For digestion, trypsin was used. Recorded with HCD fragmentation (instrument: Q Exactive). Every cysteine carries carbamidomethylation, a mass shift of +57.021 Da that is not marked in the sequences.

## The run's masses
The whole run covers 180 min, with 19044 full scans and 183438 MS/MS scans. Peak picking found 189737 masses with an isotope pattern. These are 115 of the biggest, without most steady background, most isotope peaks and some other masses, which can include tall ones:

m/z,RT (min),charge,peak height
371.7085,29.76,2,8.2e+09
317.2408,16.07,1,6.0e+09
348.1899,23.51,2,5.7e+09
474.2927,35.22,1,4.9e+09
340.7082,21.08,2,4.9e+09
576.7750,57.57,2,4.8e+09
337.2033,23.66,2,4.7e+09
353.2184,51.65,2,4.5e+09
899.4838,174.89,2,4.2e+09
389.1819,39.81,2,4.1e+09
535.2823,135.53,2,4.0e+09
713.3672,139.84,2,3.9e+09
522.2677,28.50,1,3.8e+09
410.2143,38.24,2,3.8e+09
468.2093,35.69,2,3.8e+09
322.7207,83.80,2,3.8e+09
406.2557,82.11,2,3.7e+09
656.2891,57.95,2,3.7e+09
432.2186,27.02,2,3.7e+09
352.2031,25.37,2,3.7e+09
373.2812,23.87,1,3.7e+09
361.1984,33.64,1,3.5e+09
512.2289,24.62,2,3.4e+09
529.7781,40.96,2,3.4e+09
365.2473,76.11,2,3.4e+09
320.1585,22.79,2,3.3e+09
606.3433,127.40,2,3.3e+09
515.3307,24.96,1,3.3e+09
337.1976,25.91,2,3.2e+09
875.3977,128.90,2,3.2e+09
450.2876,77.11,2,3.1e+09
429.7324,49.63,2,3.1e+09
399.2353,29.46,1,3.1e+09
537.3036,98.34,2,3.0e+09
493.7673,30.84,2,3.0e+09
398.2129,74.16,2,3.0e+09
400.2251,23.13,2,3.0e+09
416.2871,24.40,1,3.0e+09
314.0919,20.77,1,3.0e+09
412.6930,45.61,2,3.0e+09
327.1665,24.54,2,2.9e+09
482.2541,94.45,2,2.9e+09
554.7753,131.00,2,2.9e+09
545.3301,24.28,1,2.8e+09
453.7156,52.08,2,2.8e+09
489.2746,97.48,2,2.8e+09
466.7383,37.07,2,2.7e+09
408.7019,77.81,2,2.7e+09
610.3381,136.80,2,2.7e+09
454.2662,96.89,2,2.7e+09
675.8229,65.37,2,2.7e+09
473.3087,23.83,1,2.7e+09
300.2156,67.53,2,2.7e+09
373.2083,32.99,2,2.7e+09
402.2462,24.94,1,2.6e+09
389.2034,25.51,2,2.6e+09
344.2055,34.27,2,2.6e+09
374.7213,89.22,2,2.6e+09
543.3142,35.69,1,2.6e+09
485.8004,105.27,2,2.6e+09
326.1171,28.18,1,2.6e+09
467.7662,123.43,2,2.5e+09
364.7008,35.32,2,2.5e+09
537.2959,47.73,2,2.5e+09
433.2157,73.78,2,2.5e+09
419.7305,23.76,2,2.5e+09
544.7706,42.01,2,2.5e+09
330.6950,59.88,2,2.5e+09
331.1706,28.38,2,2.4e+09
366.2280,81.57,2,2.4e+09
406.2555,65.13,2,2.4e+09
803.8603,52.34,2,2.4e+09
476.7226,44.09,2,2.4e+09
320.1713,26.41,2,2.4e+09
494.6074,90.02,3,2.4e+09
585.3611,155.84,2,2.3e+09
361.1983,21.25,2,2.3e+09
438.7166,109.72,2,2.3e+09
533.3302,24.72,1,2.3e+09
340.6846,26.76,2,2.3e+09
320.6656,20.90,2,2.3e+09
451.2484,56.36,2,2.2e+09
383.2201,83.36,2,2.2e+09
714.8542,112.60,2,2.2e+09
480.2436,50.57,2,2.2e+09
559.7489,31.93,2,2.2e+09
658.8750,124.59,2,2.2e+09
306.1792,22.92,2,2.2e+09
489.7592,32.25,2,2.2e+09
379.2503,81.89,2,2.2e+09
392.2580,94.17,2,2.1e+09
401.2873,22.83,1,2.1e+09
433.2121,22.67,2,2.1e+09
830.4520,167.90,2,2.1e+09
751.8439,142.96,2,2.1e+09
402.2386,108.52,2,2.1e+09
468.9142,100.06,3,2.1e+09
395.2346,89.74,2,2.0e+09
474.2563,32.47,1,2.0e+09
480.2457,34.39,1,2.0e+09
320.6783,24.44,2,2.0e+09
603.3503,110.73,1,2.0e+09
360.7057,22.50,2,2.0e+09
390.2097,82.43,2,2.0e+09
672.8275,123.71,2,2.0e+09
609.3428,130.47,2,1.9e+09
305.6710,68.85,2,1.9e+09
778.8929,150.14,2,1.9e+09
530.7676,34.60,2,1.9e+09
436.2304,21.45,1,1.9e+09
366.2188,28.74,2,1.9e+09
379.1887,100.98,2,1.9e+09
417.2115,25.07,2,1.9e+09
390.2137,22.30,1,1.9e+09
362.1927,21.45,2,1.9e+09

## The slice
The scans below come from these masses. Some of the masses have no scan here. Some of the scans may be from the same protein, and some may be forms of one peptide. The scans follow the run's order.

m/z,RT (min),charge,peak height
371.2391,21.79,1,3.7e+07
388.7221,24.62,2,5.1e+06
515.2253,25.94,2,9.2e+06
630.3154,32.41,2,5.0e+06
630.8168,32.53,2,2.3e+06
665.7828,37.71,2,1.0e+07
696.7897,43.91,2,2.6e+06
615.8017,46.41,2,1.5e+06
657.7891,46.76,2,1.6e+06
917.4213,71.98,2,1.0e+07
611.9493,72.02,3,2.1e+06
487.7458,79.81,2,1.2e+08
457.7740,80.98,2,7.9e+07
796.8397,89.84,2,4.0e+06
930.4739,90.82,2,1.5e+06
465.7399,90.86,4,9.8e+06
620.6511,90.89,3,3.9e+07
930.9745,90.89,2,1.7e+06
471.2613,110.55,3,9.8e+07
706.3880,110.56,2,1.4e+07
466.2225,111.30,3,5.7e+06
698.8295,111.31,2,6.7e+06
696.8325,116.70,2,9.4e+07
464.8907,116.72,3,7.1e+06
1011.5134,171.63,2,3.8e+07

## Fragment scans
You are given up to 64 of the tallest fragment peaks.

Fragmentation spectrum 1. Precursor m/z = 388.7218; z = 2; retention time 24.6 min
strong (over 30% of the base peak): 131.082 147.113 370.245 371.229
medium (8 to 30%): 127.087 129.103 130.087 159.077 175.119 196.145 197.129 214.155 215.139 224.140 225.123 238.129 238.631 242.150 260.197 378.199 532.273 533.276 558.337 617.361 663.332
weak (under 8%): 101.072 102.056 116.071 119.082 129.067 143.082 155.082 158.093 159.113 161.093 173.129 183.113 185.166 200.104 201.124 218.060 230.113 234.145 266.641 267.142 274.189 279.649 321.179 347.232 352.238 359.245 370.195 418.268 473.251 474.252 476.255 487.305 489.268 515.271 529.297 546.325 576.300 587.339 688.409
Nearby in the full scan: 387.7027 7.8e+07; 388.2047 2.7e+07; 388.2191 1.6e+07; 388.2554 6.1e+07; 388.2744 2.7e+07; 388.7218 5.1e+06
Best candidate: SAAQASLK selected as M+1 (99%)
Protein: Serine palmitoyltransferase 1 (SPTLC1, A0A8V0Y257)
Peak annotations: [(147.113, "y(1)+"), (260.197, "y(2)+"), (347.232, "y(3)+"), (418.268, "y(4)+"), (546.325, "y(5)+"), (617.361, "y(6)+"), (688.409, "y(7)+"), (159.077, "b(2)+"), (230.113, "b(3)+"), (129.103, "y(1)-H2O+"), (130.087, "y(1)-NH3+"), (201.124, "y(4)-NH3++"), (529.297, "y(5)-NH3+"), (131.082, "a(2)+"), (101.072, "Imm-Q")]

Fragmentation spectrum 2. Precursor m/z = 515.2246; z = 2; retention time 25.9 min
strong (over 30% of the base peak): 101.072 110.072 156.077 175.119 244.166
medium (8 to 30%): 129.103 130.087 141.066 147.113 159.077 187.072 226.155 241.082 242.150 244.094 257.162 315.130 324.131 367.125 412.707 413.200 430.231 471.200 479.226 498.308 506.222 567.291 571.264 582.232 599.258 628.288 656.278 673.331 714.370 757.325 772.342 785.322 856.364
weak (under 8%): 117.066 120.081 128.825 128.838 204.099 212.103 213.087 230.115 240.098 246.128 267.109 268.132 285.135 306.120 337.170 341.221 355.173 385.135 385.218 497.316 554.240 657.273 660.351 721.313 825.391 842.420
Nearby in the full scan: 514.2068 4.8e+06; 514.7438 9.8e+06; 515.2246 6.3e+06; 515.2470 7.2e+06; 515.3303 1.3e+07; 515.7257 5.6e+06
Best candidate: QEGSLCAQH (98%)
Protein: Ataxin-3 (ATXN3, Q9W689)
Peak annotations: [(156.077, "y(1)+"), (355.173, "y(3)+"), (628.288, "y(5)+"), (772.342, "y(7)+"), (315.130, "b(3)+"), (267.109, "y(2)-NH3+"), (240.098, "b(2)-H2O+"), (241.082, "b(2)-NH3+"), (385.135, "b(4)-NH3+"), (657.273, "b(6)-H2O+"), (856.364, "b(8)-H2O+"), (101.072, "a(1)+"), (230.115, "a(2)+"), (506.222, "p-H2O++"), (110.072, "Imm-H")]

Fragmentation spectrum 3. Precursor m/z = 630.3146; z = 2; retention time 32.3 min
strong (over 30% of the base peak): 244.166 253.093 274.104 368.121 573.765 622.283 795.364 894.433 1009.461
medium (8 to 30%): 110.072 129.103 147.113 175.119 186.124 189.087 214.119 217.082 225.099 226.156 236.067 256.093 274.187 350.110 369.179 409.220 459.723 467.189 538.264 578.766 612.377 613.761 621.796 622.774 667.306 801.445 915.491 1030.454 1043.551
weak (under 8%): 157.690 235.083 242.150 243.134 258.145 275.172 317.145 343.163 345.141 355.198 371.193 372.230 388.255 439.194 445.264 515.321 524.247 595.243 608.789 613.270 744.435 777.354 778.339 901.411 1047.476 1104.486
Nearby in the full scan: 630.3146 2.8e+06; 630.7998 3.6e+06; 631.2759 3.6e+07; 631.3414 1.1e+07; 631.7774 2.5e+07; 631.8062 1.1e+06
Best candidate: SEGANGGTTIQPK (99%)
Protein: SH3 domain-containing kinase-binding protein 1 (RCJMB04_1g20, Q5ZMQ7)
Peak annotations: [(147.113, "y(1)+"), (244.166, "y(2)+"), (801.445, "y(8)+"), (915.491, "y(9)+"), (1043.551, "y(11)+"), (217.082, "b(2)+"), (274.104, "b(3)+"), (345.141, "b(4)+"), (129.103, "y(1)-H2O+"), (226.156, "y(2)-H2O+"), (355.198, "y(3)-NH3+"), (256.093, "b(3)-H2O+"), (189.087, "a(2)+"), (317.145, "a(4)+")]

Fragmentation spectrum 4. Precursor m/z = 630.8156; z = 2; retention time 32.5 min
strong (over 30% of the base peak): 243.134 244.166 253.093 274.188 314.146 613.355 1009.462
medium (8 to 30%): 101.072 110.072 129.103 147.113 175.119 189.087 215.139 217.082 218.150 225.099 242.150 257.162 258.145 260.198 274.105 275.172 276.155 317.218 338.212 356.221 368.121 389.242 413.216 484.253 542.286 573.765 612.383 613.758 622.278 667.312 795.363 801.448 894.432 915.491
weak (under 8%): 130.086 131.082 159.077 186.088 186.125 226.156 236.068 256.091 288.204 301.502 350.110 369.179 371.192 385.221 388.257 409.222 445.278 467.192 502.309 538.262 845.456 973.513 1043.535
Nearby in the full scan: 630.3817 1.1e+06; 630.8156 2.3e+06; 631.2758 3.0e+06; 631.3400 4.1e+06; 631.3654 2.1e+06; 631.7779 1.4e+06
Best candidate: SEGANGGTTIQPK selected as M+1 (99%)
Protein: SH3 domain-containing kinase-binding protein 1 (RCJMB04_1g20, Q5ZMQ7)
Peak annotations: [(147.113, "y(1)+"), (244.166, "y(2)+"), (801.448, "y(8)+"), (915.491, "y(9)+"), (217.082, "b(2)+"), (274.105, "b(3)+"), (129.103, "y(1)-H2O+"), (130.086, "y(1)-NH3+"), (226.156, "y(2)-H2O+"), (256.091, "b(3)-H2O+"), (189.087, "a(2)+"), (101.072, "Imm-Q")]

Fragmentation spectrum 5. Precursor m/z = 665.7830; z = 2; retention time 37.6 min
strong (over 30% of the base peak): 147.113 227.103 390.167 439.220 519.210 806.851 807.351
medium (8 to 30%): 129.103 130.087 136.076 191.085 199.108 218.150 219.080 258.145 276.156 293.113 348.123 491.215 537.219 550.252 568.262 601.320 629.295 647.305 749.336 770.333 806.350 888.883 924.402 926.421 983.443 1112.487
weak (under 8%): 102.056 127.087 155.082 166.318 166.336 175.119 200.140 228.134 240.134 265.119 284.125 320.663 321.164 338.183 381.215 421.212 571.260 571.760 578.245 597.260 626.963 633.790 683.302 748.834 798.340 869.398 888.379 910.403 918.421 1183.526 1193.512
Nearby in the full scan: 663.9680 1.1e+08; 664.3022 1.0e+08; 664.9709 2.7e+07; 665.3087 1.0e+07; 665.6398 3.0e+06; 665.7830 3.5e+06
Best candidate: M[Oxidation]AEGGVSSEEYR (98%)
Protein: Ataxin-3 (ATXN3, Q9W689)
Peak annotations: [(175.119, "y(1)+"), (338.183, "y(2)+"), (683.302, "y(5)+"), (770.333, "y(6)+"), (869.398, "y(7)+"), (926.421, "y(8)+"), (983.443, "y(9)+"), (1112.487, "y(10)+"), (1183.526, "y(11)+"), (219.080, "b(2)+"), (348.123, "b(3)+"), (155.082, "b(2)-CH4SO+"), (284.125, "b(3)-CH4SO+"), (191.085, "a(2)+"), (102.056, "Imm-E"), (136.076, "Imm-Y")]

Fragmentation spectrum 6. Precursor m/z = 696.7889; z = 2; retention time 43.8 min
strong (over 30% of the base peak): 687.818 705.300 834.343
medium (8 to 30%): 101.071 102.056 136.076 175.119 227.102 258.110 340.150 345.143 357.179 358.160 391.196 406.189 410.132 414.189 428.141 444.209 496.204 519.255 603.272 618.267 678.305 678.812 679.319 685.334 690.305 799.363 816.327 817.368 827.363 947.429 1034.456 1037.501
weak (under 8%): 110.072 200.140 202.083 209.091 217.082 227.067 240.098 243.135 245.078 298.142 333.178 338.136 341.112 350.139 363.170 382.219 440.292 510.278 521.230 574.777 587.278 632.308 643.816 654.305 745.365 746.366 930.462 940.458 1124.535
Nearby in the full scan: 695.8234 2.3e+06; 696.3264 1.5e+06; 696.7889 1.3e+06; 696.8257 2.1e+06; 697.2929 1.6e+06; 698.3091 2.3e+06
Best candidate: EDNSLESPDACR (99%)
Protein: Endoplasmic reticulum-Golgi intermediate compartment protein (ERGIC2, E1C3D3)
Peak annotations: [(175.119, "y(1)+"), (406.189, "y(3)+"), (618.267, "y(5)+"), (705.300, "y(6)+"), (834.343, "y(7)+"), (947.429, "y(8)+"), (1034.456, "y(9)+"), (245.078, "b(2)+"), (816.327, "y(7)-H2O+"), (227.067, "b(2)-H2O+"), (341.112, "b(3)-H2O+"), (428.141, "b(4)-H2O+"), (102.056, "a(1)+"), (217.082, "a(2)+"), (444.209, "int. NSLE")]

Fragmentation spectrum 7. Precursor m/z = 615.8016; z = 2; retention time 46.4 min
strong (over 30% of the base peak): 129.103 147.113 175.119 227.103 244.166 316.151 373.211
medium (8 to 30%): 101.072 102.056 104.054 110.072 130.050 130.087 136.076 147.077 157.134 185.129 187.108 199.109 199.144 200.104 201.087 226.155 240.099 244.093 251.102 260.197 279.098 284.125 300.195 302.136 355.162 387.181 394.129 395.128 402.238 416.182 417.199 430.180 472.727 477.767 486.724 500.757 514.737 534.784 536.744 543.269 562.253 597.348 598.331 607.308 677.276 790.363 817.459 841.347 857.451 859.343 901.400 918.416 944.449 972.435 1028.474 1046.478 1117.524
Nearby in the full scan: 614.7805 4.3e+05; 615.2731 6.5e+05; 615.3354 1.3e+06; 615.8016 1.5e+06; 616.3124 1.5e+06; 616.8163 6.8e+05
Best candidate: IAQQLDEEER (99%)
Protein: Ataxin-3 (ATXN3, Q9W689)
Peak annotations: [(175.119, "y(1)+"), (562.253, "y(4)+"), (677.276, "y(5)+"), (790.363, "y(6)+"), (918.416, "y(7)+"), (1046.478, "y(8)+"), (1117.524, "y(9)+"), (185.129, "b(2)+"), (416.182, "y(3)-NH3+"), (901.400, "y(7)-NH3+"), (1028.474, "y(8)-H2O+"), (514.737, "y(8)-H2O++"), (157.134, "a(2)+"), (101.072, "Imm-Q"), (102.056, "Imm-E")]

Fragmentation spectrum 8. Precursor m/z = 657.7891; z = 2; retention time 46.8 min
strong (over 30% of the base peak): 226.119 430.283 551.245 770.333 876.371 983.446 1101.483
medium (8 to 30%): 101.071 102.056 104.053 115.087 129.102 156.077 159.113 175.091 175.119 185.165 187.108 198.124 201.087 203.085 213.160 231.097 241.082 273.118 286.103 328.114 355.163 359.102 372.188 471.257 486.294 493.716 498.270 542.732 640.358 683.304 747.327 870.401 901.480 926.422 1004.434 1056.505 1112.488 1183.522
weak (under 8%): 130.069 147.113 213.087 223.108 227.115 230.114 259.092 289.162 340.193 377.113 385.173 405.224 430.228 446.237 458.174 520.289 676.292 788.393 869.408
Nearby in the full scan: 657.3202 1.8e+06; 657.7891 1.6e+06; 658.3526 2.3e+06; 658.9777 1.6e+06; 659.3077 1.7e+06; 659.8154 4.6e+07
Against scan 5, this peptide measures about 15.99 Da lighter. The peaks in common include that scan's y(1)+, y(5)+, y(6)+, y(7)+, y(8)+, y(9)+, y(10)+ and y(11)+.
Best candidate: MAEGGVSSEEYR (90%)
Protein: Ataxin-3 (ATXN3, Q9W689)
Peak annotations: [(175.119, "y(1)+"), (683.304, "y(5)+"), (770.333, "y(6)+"), (869.408, "y(7)+"), (926.422, "y(8)+"), (983.446, "y(9)+"), (1112.488, "y(10)+"), (1183.522, "y(11)+"), (203.085, "b(2)+"), (175.091, "a(2)+"), (102.056, "Imm-E"), (104.053, "Imm-M")]

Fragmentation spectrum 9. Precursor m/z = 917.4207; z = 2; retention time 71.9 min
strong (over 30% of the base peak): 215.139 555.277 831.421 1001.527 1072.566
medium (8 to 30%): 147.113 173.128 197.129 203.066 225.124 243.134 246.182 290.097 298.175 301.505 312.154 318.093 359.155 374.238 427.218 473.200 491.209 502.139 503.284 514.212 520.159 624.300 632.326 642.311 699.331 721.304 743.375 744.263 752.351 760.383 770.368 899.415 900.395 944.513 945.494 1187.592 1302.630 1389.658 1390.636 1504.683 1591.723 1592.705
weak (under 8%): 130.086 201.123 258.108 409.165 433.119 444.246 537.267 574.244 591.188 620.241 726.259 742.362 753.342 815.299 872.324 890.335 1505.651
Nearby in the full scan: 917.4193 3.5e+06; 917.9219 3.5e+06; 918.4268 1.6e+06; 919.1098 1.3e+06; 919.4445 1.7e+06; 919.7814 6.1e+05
Best candidate: ELSDSDDAGIAQEEQVK (99%)
Protein: SH3 domain-containing kinase-binding protein 1 (RCJMB04_1g20, Q5ZMQ7)
Peak annotations: [(147.113, "y(1)+"), (246.182, "y(2)+"), (374.238, "y(3)+"), (503.284, "y(4)+"), (632.326, "y(5)+"), (760.383, "y(6)+"), (831.421, "y(7)+"), (944.513, "y(8)+"), (1001.527, "y(9)+"), (1072.566, "y(10)+"), (1187.592, "y(11)+"), (1302.630, "y(12)+"), (1389.658, "y(13)+"), (1504.683, "y(14)+"), (1591.723, "y(15)+"), (243.134, "b(2)+"), (890.335, "b(9)+"), (130.086, "y(1)-NH3+"), (742.362, "y(6)-H2O+"), (225.124, "b(2)-H2O+"), (312.154, "b(3)-H2O+"), (514.212, "b(5)-H2O+"), (744.263, "b(7)-H2O+"), (815.299, "b(8)-H2O+"), (872.324, "b(9)-H2O+"), (215.139, "a(2)+"), (173.128, "int. LS-CO"), (201.123, "int. LS"), (203.066, "int. SD"), (258.108, "int. QE"), (290.097, "int. SDS"), (318.093, "int. DSD"), (433.119, "int. DSDD")]

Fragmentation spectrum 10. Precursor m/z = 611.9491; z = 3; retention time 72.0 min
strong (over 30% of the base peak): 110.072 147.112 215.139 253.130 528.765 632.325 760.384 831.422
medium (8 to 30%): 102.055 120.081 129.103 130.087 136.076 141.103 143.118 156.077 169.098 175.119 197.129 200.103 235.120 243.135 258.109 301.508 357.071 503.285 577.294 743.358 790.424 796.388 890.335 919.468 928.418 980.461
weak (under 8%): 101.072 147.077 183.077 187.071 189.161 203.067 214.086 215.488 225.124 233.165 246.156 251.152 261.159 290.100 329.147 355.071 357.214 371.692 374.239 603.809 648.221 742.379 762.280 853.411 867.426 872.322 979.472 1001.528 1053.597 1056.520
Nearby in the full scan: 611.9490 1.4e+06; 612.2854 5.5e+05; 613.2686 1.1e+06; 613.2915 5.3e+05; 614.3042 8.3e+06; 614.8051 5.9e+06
Same neutral mass as scan 9, at another charge and at about the same time. The peaks in common include scan 9's b(9)+, y(1)+, y(3)+, y(4)+, y(5)+, y(6)+, y(7)+ and y(9)+.
Best candidate: ELSDSDDAGIAQEEQVK (99%)
Protein: SH3 domain-containing kinase-binding protein 1 (RCJMB04_1g20, Q5ZMQ7)
Peak annotations: [(147.112, "y(1)+"), (374.239, "y(3)+"), (503.285, "y(4)+"), (632.325, "y(5)+"), (760.384, "y(6)+"), (831.422, "y(7)+"), (1001.528, "y(9)+"), (243.135, "b(2)+"), (762.280, "b(7)+"), (890.335, "b(9)+"), (129.103, "y(1)-H2O+"), (130.087, "y(1)-NH3+"), (357.214, "y(3)-NH3+"), (742.379, "y(6)-H2O+"), (743.358, "y(6)-NH3+"), (371.692, "y(6)-H2O++"), (225.124, "b(2)-H2O+"), (872.322, "b(9)-H2O+"), (102.055, "a(1)+"), (215.139, "a(2)+"), (290.100, "int. SDS"), (329.147, "int. AQE"), (101.072, "Imm-Q")]

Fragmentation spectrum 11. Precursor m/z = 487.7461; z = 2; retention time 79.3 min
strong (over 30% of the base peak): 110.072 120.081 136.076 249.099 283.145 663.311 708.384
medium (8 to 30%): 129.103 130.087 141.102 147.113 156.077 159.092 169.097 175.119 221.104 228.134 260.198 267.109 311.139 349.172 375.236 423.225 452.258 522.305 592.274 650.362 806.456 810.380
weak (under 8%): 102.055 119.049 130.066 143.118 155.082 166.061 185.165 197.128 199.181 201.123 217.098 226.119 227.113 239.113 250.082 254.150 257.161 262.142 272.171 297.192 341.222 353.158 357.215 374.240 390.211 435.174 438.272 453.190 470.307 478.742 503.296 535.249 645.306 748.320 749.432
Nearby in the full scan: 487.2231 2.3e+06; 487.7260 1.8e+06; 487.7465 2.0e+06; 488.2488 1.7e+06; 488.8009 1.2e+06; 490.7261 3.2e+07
Best candidate: EHWFTVR (98%)
Protein: Ataxin-3 (ATXN3, Q9W689)
Peak annotations: [(175.119, "y(1)+"), (375.236, "y(3)+"), (522.305, "y(4)+"), (708.384, "y(5)+"), (423.225, "y(6)++"), (267.109, "b(2)+"), (453.190, "b(3)+"), (257.161, "y(2)-NH3+"), (249.099, "b(2)-H2O+"), (435.174, "b(3)-H2O+"), (102.055, "a(1)+"), (239.113, "a(2)+"), (478.742, "p-H2O++"), (110.072, "Imm-H"), (120.081, "Imm-F"), (159.092, "Imm-W")]

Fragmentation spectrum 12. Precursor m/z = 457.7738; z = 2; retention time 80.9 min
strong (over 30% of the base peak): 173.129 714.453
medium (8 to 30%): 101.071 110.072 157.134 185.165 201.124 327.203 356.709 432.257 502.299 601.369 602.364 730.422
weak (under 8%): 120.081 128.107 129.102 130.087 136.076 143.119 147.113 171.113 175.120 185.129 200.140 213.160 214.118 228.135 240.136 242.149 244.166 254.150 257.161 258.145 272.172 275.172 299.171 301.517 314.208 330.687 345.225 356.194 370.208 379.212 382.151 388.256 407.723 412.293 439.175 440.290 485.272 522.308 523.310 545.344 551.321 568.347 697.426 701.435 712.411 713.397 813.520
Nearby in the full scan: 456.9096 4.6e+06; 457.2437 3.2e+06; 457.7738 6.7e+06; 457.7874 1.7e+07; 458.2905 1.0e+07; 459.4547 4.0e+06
Best candidate: ALQGISGLR (99%)
Protein: Serine palmitoyltransferase 1 (SPTLC1, A0A8V0Y257)
Peak annotations: [(175.120, "y(1)+"), (345.225, "y(3)+"), (432.257, "y(4)+"), (545.344, "y(5)+"), (602.364, "y(6)+"), (730.422, "y(7)+"), (185.129, "b(2)+"), (370.208, "b(4)+"), (712.411, "y(7)-H2O+"), (713.397, "y(7)-NH3+"), (356.709, "y(7)-H2O++"), (157.134, "a(2)+"), (240.136, "int. GIS-H2O"), (258.145, "int. GIS"), (299.171, "int. LQG"), (101.071, "Imm-Q")]

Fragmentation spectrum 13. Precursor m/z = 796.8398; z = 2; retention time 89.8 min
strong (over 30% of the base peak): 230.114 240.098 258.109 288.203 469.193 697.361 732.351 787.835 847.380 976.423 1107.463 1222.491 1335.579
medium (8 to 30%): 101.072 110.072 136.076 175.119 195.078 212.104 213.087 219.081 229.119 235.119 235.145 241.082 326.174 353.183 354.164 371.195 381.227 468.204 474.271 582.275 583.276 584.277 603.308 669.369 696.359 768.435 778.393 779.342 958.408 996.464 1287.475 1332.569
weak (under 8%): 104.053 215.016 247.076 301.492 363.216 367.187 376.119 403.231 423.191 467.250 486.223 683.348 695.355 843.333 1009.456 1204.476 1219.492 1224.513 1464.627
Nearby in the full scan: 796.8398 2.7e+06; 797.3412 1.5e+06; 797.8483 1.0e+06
Best candidate: QEIDMEDEEADLR (99%)
Protein: Ataxin-3 (ATXN3, Q9W689)
Peak annotations: [(175.119, "y(1)+"), (288.203, "y(2)+"), (403.231, "y(3)+"), (474.271, "y(4)+"), (603.308, "y(5)+"), (732.351, "y(6)+"), (847.380, "y(7)+"), (976.423, "y(8)+"), (1107.463, "y(9)+"), (1222.491, "y(10)+"), (1335.579, "y(11)+"), (1464.627, "y(12)+"), (258.109, "b(2)+"), (371.195, "b(3)+"), (486.223, "b(4)+"), (958.408, "y(8)-H2O+"), (1204.476, "y(10)-H2O+"), (240.098, "b(2)-H2O+"), (241.082, "b(2)-NH3+"), (353.183, "b(3)-H2O+"), (354.164, "b(3)-NH3+"), (468.204, "b(4)-H2O+"), (469.193, "b(4)-NH3+"), (843.333, "b(7)-H2O+"), (1287.475, "b(11)-H2O+"), (101.072, "a(1)+"), (230.114, "a(2)+"), (787.835, "p-H2O++"), (219.081, "int. DM-CO"), (229.119, "int. ID"), (247.076, "int. DM"), (376.119, "int. DME"), (104.053, "Imm-M")]

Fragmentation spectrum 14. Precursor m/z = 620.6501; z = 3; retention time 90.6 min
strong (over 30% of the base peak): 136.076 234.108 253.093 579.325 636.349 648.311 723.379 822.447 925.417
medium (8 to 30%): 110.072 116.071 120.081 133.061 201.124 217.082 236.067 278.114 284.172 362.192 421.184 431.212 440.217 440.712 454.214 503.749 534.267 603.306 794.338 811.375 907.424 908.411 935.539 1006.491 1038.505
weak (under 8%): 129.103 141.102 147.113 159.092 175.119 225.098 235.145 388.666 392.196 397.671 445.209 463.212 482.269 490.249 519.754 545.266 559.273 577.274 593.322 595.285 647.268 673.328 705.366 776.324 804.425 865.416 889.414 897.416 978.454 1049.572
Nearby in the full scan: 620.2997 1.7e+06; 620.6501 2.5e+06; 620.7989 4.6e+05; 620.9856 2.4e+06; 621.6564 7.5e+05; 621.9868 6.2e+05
Best candidate: DHPALNYNIVSGPPTHK (99%)
Protein: Serine palmitoyltransferase 1 (SPTLC1, A0A8V0Y257)
Peak annotations: [(147.113, "y(1)+"), (284.172, "y(2)+"), (482.269, "y(4)+"), (579.325, "y(5)+"), (636.349, "y(6)+"), (723.379, "y(7)+"), (362.192, "y(7)++"), (822.447, "y(8)+"), (935.539, "y(9)+"), (1049.572, "y(10)+"), (804.425, "y(15)++"), (253.093, "b(2)+"), (421.184, "b(4)+"), (534.267, "b(5)+"), (648.311, "b(6)+"), (811.375, "b(7)+"), (925.417, "b(8)+"), (463.212, "b(8)++"), (1038.505, "b(9)+"), (519.754, "b(9)++"), (129.103, "y(1)-H2O+"), (705.366, "y(7)-H2O+"), (225.098, "a(2)+"), (897.416, "a(8)+"), (278.114, "int. NY"), (673.328, "int. PALNYN"), (110.072, "Imm-H"), (136.076, "Imm-Y")]

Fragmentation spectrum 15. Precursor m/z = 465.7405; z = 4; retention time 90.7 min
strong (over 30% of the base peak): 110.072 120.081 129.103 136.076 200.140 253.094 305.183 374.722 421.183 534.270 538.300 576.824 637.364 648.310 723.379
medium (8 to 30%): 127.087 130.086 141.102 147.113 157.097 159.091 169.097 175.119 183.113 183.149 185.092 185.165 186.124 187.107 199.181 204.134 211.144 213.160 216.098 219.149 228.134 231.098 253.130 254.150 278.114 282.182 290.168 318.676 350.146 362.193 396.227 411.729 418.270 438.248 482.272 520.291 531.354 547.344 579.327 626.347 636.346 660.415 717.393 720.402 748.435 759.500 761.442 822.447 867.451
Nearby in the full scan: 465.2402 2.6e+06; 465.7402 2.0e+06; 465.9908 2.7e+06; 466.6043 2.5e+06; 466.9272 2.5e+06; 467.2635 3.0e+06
The same neutral mass as scan 14, at another charge and at about the same time. The peaks in common include that scan's b(6)+, y(1)+, y(4)+, y(5)+, y(6)+, y(7)+, y(7)++ and y(8)+.
Best candidate: DHPALNYNIVSGPPTHK (99%)
Protein: Serine palmitoyltransferase 1 (SPTLC1, A0A8V0Y257)
Peak annotations: [(147.113, "y(1)+"), (482.272, "y(4)+"), (579.327, "y(5)+"), (290.168, "y(5)++"), (636.346, "y(6)+"), (318.676, "y(6)++"), (723.379, "y(7)+"), (362.193, "y(7)++"), (822.447, "y(8)+"), (411.729, "y(8)++"), (253.094, "b(2)+"), (350.146, "b(3)+"), (421.183, "b(4)+"), (534.270, "b(5)+"), (648.310, "b(6)+"), (129.103, "y(1)-H2O+"), (130.086, "y(1)-NH3+"), (282.182, "int. PAL"), (396.227, "int. PALN"), (110.072, "Imm-H"), (136.076, "Imm-Y")]

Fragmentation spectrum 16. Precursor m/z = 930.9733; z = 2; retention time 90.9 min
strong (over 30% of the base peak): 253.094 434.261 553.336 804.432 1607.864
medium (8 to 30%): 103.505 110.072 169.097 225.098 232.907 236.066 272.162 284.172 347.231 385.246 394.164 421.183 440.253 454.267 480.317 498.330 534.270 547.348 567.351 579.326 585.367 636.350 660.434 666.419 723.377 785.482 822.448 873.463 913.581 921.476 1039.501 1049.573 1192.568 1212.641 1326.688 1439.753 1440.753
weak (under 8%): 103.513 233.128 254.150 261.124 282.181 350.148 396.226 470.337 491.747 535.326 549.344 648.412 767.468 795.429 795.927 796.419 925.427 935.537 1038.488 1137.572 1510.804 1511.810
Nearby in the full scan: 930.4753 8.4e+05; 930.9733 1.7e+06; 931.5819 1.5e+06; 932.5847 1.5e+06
Best candidate: DHPALNYNIVSGPPTHK selected as M+1 (99%)
Protein: Serine palmitoyltransferase 1 (SPTLC1, A0A8V0Y257)
Peak annotations: [(284.172, "y(2)+"), (579.326, "y(5)+"), (636.350, "y(6)+"), (723.377, "y(7)+"), (822.448, "y(8)+"), (935.537, "y(9)+"), (1049.573, "y(10)+"), (1212.641, "y(11)+"), (1326.688, "y(12)+"), (1439.753, "y(13)+"), (1510.804, "y(14)+"), (1607.864, "y(15)+"), (804.432, "y(15)++"), (253.094, "b(2)+"), (350.148, "b(3)+"), (421.183, "b(4)+"), (534.270, "b(5)+"), (925.427, "b(8)+"), (1038.488, "b(9)+"), (1137.572, "b(10)+"), (795.429, "y(15)-H2O++"), (795.927, "y(15)-NH3++"), (225.098, "a(2)+"), (921.476, "p-H2O++"), (169.097, "int. PA"), (282.181, "int. PAL"), (396.226, "int. PALN"), (110.072, "Imm-H"), (1440.753, "y(13)+ iso1"), (1511.810, "y(14)+ iso1")]

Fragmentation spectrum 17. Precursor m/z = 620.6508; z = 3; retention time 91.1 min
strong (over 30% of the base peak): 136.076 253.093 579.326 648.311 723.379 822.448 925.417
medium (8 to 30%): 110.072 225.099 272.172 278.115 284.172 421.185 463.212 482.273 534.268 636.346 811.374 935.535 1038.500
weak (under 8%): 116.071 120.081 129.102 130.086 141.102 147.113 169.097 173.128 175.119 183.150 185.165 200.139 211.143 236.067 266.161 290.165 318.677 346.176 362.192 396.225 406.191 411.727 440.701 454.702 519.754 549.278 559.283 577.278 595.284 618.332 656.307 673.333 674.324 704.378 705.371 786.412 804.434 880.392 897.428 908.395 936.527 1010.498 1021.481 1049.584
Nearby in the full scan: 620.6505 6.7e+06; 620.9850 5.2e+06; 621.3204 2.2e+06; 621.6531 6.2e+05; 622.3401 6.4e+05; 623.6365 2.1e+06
Same precursor as scan 14. Shared peaks include scan 14's y(5)+, y(6)+, y(7)+, y(7)++, y(8)+, y(9)+, y(10)+ and y(15)++.
Best candidate: DHPALNYNIVSGPPTHK (99%)
Protein: Serine palmitoyltransferase 1 (SPTLC1, A0A8V0Y257)
Peak annotations: [(147.113, "y(1)+"), (284.172, "y(2)+"), (482.273, "y(4)+"), (579.326, "y(5)+"), (290.165, "y(5)++"), (636.346, "y(6)+"), (318.677, "y(6)++"), (723.379, "y(7)+"), (362.192, "y(7)++"), (822.448, "y(8)+"), (411.727, "y(8)++"), (935.535, "y(9)+"), (1049.584, "y(10)+"), (804.434, "y(15)++"), (253.093, "b(2)+"), (421.185, "b(4)+"), (534.268, "b(5)+"), (648.311, "b(6)+"), (811.374, "b(7)+"), (406.191, "b(7)++"), (925.417, "b(8)+"), (463.212, "b(8)++"), (1038.500, "b(9)+"), (519.754, "b(9)++"), (129.102, "y(1)-H2O+"), (130.086, "y(1)-NH3+"), (266.161, "y(2)-H2O+"), (618.332, "y(6)-H2O+"), (705.371, "y(7)-H2O+"), (908.395, "b(8)-NH3+"), (454.702, "b(8)-NH3++"), (1021.481, "b(9)-NH3+"), (225.099, "a(2)+"), (897.428, "a(8)+"), (141.102, "int. PA-CO"), (169.097, "int. PA"), (278.115, "int. NY"), (396.225, "int. PALN"), (673.333, "int. PALNYN"), (110.072, "Imm-H"), (136.076, "Imm-Y")]

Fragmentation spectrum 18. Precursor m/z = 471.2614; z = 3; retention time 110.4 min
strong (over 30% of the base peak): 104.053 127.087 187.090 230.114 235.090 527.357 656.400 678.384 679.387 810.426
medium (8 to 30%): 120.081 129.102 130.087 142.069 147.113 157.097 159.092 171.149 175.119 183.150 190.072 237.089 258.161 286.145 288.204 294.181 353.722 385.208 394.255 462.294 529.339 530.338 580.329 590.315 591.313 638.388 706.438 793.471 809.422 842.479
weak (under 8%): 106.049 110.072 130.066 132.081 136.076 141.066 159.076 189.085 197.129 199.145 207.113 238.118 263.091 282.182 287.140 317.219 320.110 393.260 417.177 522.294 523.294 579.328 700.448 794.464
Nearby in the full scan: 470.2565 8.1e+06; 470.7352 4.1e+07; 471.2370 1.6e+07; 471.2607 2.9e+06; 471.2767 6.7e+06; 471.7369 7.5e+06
Best candidate: VVGESFSPALHLR (90%)
Protein: Serine palmitoyltransferase 1 (SPTLC1, A0A8V0Y257)
Peak annotations: [(175.119, "y(1)+"), (288.204, "y(2)+"), (706.438, "y(6)+"), (353.722, "y(6)++"), (793.471, "y(7)+"), (199.145, "b(2)+"), (385.208, "b(4)+"), (171.149, "a(2)+"), (110.072, "Imm-H"), (120.081, "Imm-F")]
Another precursor seems to contribute: MMGVEVFK (2+, m/z 470.73): y(1)+ 147.113, b(2)+ 263.091, y(2)+ 294.181, b(3)+ 320.110, y(4)+ 522.294, y(6)+ 678.384, y(7)+ 809.422

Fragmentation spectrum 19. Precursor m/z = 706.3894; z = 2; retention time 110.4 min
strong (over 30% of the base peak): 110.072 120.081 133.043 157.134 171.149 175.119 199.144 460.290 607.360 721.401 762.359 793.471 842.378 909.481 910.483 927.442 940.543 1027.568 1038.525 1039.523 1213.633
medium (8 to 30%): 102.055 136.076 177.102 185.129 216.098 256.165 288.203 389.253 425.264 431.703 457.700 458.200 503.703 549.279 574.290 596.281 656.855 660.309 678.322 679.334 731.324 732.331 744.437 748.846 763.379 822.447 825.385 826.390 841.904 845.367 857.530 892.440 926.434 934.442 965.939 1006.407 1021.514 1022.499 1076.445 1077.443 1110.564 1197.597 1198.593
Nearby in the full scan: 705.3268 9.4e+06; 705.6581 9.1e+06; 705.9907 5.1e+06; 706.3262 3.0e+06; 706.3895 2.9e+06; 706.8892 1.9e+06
Same neutral mass as scan 18, in a different charge state and at about the same time. The peaks in common include that scan's b(2)+, y(1)+, y(2)+ and y(7)+.
Best candidate: VVGESFSPALHLR (99%)
Protein: Serine palmitoyltransferase 1 (SPTLC1, A0A8V0Y257)
Peak annotations: [(175.119, "y(1)+"), (288.203, "y(2)+"), (425.264, "y(3)+"), (793.471, "y(7)+"), (940.543, "y(8)+"), (1027.568, "y(9)+"), (1213.633, "y(11)+"), (656.855, "y(12)++"), (199.144, "b(2)+"), (256.165, "b(3)+"), (171.149, "a(2)+"), (102.055, "Imm-E"), (110.072, "Imm-H"), (120.081, "Imm-F")]

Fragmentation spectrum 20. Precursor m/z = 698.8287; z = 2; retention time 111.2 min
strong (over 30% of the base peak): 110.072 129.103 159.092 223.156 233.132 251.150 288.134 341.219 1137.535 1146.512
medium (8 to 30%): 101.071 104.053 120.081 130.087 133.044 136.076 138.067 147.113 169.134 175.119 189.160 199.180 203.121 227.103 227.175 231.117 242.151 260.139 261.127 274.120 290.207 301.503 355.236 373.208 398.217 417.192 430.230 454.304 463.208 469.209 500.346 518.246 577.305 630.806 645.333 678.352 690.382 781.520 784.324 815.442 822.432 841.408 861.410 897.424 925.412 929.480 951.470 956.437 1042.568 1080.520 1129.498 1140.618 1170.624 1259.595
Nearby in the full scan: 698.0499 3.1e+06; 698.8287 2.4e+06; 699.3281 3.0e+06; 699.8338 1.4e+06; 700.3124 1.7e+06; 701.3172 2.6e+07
Best candidate: HLW[Trp->Kynurenin]DYTFGPEK (90%)
Protein: Actin-related protein 2 (ACTR2, P53488) (or a close relative)
Peak annotations: [(147.113, "y(1)+"), (373.208, "y(3)+"), (430.230, "y(4)+"), (678.352, "y(6)+"), (841.408, "y(7)+"), (956.437, "y(8)+"), (1146.512, "y(9)+"), (1259.595, "y(10)+"), (251.150, "b(2)+"), (129.103, "y(1)-H2O+"), (130.087, "y(1)-NH3+"), (223.156, "a(2)+"), (227.103, "int. PE"), (469.209, "int. YTFG"), (110.072, "Imm-H"), (120.081, "Imm-F"), (136.076, "Imm-Y"), (159.092, "Imm-W")]

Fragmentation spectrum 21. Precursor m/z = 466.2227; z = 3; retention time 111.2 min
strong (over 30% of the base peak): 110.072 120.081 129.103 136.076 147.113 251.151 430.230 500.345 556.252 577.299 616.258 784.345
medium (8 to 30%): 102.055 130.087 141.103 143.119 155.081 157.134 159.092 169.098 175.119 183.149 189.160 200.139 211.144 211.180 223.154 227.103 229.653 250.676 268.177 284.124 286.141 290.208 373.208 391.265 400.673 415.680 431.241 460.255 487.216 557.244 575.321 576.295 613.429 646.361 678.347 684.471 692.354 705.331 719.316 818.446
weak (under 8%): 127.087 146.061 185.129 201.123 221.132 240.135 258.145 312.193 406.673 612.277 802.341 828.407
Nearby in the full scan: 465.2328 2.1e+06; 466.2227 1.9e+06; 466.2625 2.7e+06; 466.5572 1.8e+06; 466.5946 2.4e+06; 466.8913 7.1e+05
The same neutral mass as scan 20, in a different charge state and at about the same time. Shared peaks include scan 20's b(2)+, y(1)+, y(3)+, y(4)+ and y(6)+.
Best candidate: HLW[Trp->Kynurenin]DYTFGPEK (90%)
Protein: Actin-related protein 2 (ACTR2, P53488) (or a close relative)
Peak annotations: [(147.113, "y(1)+"), (373.208, "y(3)+"), (430.230, "y(4)+"), (577.299, "y(5)+"), (678.347, "y(6)+"), (251.151, "b(2)+"), (556.252, "b(4)+"), (719.316, "b(5)+"), (129.103, "y(1)-H2O+"), (130.087, "y(1)-NH3+"), (258.145, "y(2)-H2O+"), (223.154, "a(2)+"), (127.087, "int. GP-CO"), (155.081, "int. GP"), (227.103, "int. PE"), (284.124, "int. GPE"), (102.055, "Imm-E"), (110.072, "Imm-H"), (120.081, "Imm-F"), (136.076, "Imm-Y"), (159.092, "Imm-W")]

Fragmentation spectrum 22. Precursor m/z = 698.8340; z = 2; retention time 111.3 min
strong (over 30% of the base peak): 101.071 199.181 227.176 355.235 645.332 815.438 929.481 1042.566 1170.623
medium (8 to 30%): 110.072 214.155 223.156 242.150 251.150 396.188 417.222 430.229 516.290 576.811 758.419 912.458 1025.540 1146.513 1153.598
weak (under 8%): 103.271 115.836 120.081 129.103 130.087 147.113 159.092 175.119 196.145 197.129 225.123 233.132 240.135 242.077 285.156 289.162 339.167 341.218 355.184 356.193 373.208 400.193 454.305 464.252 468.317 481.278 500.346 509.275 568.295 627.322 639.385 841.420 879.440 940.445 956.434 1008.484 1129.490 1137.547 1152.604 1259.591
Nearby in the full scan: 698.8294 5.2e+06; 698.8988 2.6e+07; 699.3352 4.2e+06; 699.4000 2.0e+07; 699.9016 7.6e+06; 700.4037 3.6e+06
Best candidate: HLW[Trp->Kynurenin]DYTFGPEK (40%)
Protein: Actin-related protein 2 (ACTR2, P53488) (or a close relative), if the peptide is right
Peak annotations: [(147.113, "y(1)+"), (373.208, "y(3)+"), (430.229, "y(4)+"), (956.434, "y(8)+"), (1146.513, "y(9)+"), (1259.591, "y(10)+"), (251.150, "b(2)+"), (129.103, "y(1)-H2O+"), (130.087, "y(1)-NH3+"), (1129.490, "y(9)-NH3+"), (223.156, "a(2)+"), (110.072, "Imm-H"), (120.081, "Imm-F"), (159.092, "Imm-W")]

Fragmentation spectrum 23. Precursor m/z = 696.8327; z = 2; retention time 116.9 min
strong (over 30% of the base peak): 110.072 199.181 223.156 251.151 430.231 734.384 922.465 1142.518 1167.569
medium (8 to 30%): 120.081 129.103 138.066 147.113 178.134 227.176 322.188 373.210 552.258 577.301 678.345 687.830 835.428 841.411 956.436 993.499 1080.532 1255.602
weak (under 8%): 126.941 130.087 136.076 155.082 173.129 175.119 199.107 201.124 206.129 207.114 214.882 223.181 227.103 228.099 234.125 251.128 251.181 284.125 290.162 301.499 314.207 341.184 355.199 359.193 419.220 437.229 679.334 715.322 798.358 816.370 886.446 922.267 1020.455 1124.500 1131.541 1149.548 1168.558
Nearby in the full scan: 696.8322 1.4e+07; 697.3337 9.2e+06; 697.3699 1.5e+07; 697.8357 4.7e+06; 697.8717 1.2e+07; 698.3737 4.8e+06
Compared with scan 20, this peptide measures about 3.99 Da lighter. Shared peaks include that scan's b(2)+, y(1)+, y(3)+, y(4)+, y(6)+, y(7)+ and y(8)+. Moved by the same mass: scan 20's y(9)+ to 1142.518, y(10)+ to 1255.602.
Best candidate: HLWDYTFGPEK (99%)
Protein: Actin-related protein 2 (ACTR2, P53488) (or a close relative)
Peak annotations: [(147.113, "y(1)+"), (373.210, "y(3)+"), (430.231, "y(4)+"), (577.301, "y(5)+"), (678.345, "y(6)+"), (841.411, "y(7)+"), (956.436, "y(8)+"), (1142.518, "y(9)+"), (1255.602, "y(10)+"), (251.151, "b(2)+"), (437.229, "b(3)+"), (552.258, "b(4)+"), (715.322, "b(5)+"), (816.370, "b(6)+"), (1020.455, "b(8)+"), (129.103, "y(1)-H2O+"), (130.087, "y(1)-NH3+"), (355.199, "y(3)-H2O+"), (1124.500, "y(9)-H2O+"), (419.220, "b(3)-H2O+"), (798.358, "b(6)-H2O+"), (223.156, "a(2)+"), (687.830, "p-H2O++"), (155.082, "int. GP"), (199.107, "int. PE-CO"), (227.103, "int. PE"), (284.125, "int. GPE"), (110.072, "Imm-H"), (120.081, "Imm-F"), (136.076, "Imm-Y")]

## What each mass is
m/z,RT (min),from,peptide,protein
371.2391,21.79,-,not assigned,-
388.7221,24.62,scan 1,SAAQASLK selected as M+1,SPTLC1
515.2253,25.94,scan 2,QEGSLCAQH,ATXN3
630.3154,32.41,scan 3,SEGANGGTTIQPK,SH3 domain-containing kinase-binding protein 1 (Q5ZMQ7)
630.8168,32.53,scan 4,SEGANGGTTIQPK selected as M+1,SH3 domain-containing kinase-binding protein 1 (Q5ZMQ7)
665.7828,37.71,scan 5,M[Oxidation]AEGGVSSEEYR,ATXN3
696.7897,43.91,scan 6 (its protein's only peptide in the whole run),EDNSLESPDACR,ERGIC2 (rests on one peptide)
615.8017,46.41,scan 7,IAQQLDEEER,ATXN3
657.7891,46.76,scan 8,MAEGGVSSEEYR,ATXN3
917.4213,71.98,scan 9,ELSDSDDAGIAQEEQVK,SH3 domain-containing kinase-binding protein 1 (Q5ZMQ7)
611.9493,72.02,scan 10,ELSDSDDAGIAQEEQVK,SH3 domain-containing kinase-binding protein 1 (Q5ZMQ7)
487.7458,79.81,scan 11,EHWFTVR,ATXN3
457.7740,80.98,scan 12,ALQGISGLR,SPTLC1
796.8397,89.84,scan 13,QEIDMEDEEADLR,ATXN3
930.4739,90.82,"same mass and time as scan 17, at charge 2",DHPALNYNIVSGPPTHK,SPTLC1
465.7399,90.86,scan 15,DHPALNYNIVSGPPTHK,SPTLC1
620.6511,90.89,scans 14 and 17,DHPALNYNIVSGPPTHK,SPTLC1
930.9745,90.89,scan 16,DHPALNYNIVSGPPTHK selected as M+1,SPTLC1
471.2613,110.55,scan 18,VVGESFSPALHLR,SPTLC1
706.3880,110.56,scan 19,VVGESFSPALHLR,SPTLC1
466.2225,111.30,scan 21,HLW[Trp->Kynurenin]DYTFGPEK,ACTR2 (or a close relative)
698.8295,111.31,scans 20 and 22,HLW[Trp->Kynurenin]DYTFGPEK,ACTR2 (or a close relative)
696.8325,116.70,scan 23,HLWDYTFGPEK,ACTR2 (or a close relative)
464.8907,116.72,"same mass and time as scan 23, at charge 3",HLWDYTFGPEK,ACTR2 (or a close relative)
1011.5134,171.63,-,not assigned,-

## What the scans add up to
- Scans 1, 12, 14, 15, 16, 17, 18 and 19: 4 peptides of Serine palmitoyltransferase 1 (SPTLC1, A0A8V0Y257). These scans cover residues 79-95, 120-127 and 377-398 of its 474 residues.
- Scans 2, 5, 7, 8, 11 and 13: 5 peptides of Ataxin-3 (ATXN3, Q9W689). These scans cover residues 9-17, 36-45, 48-59, 118-124 and 241-253 of its 363 residues.
- Scans 3, 4, 9 and 10: 2 peptides of SH3 domain-containing kinase-binding protein 1 (RCJMB04_1g20, Q5ZMQ7). These scans cover residues 234-250 and 271-283 of its 739 residues.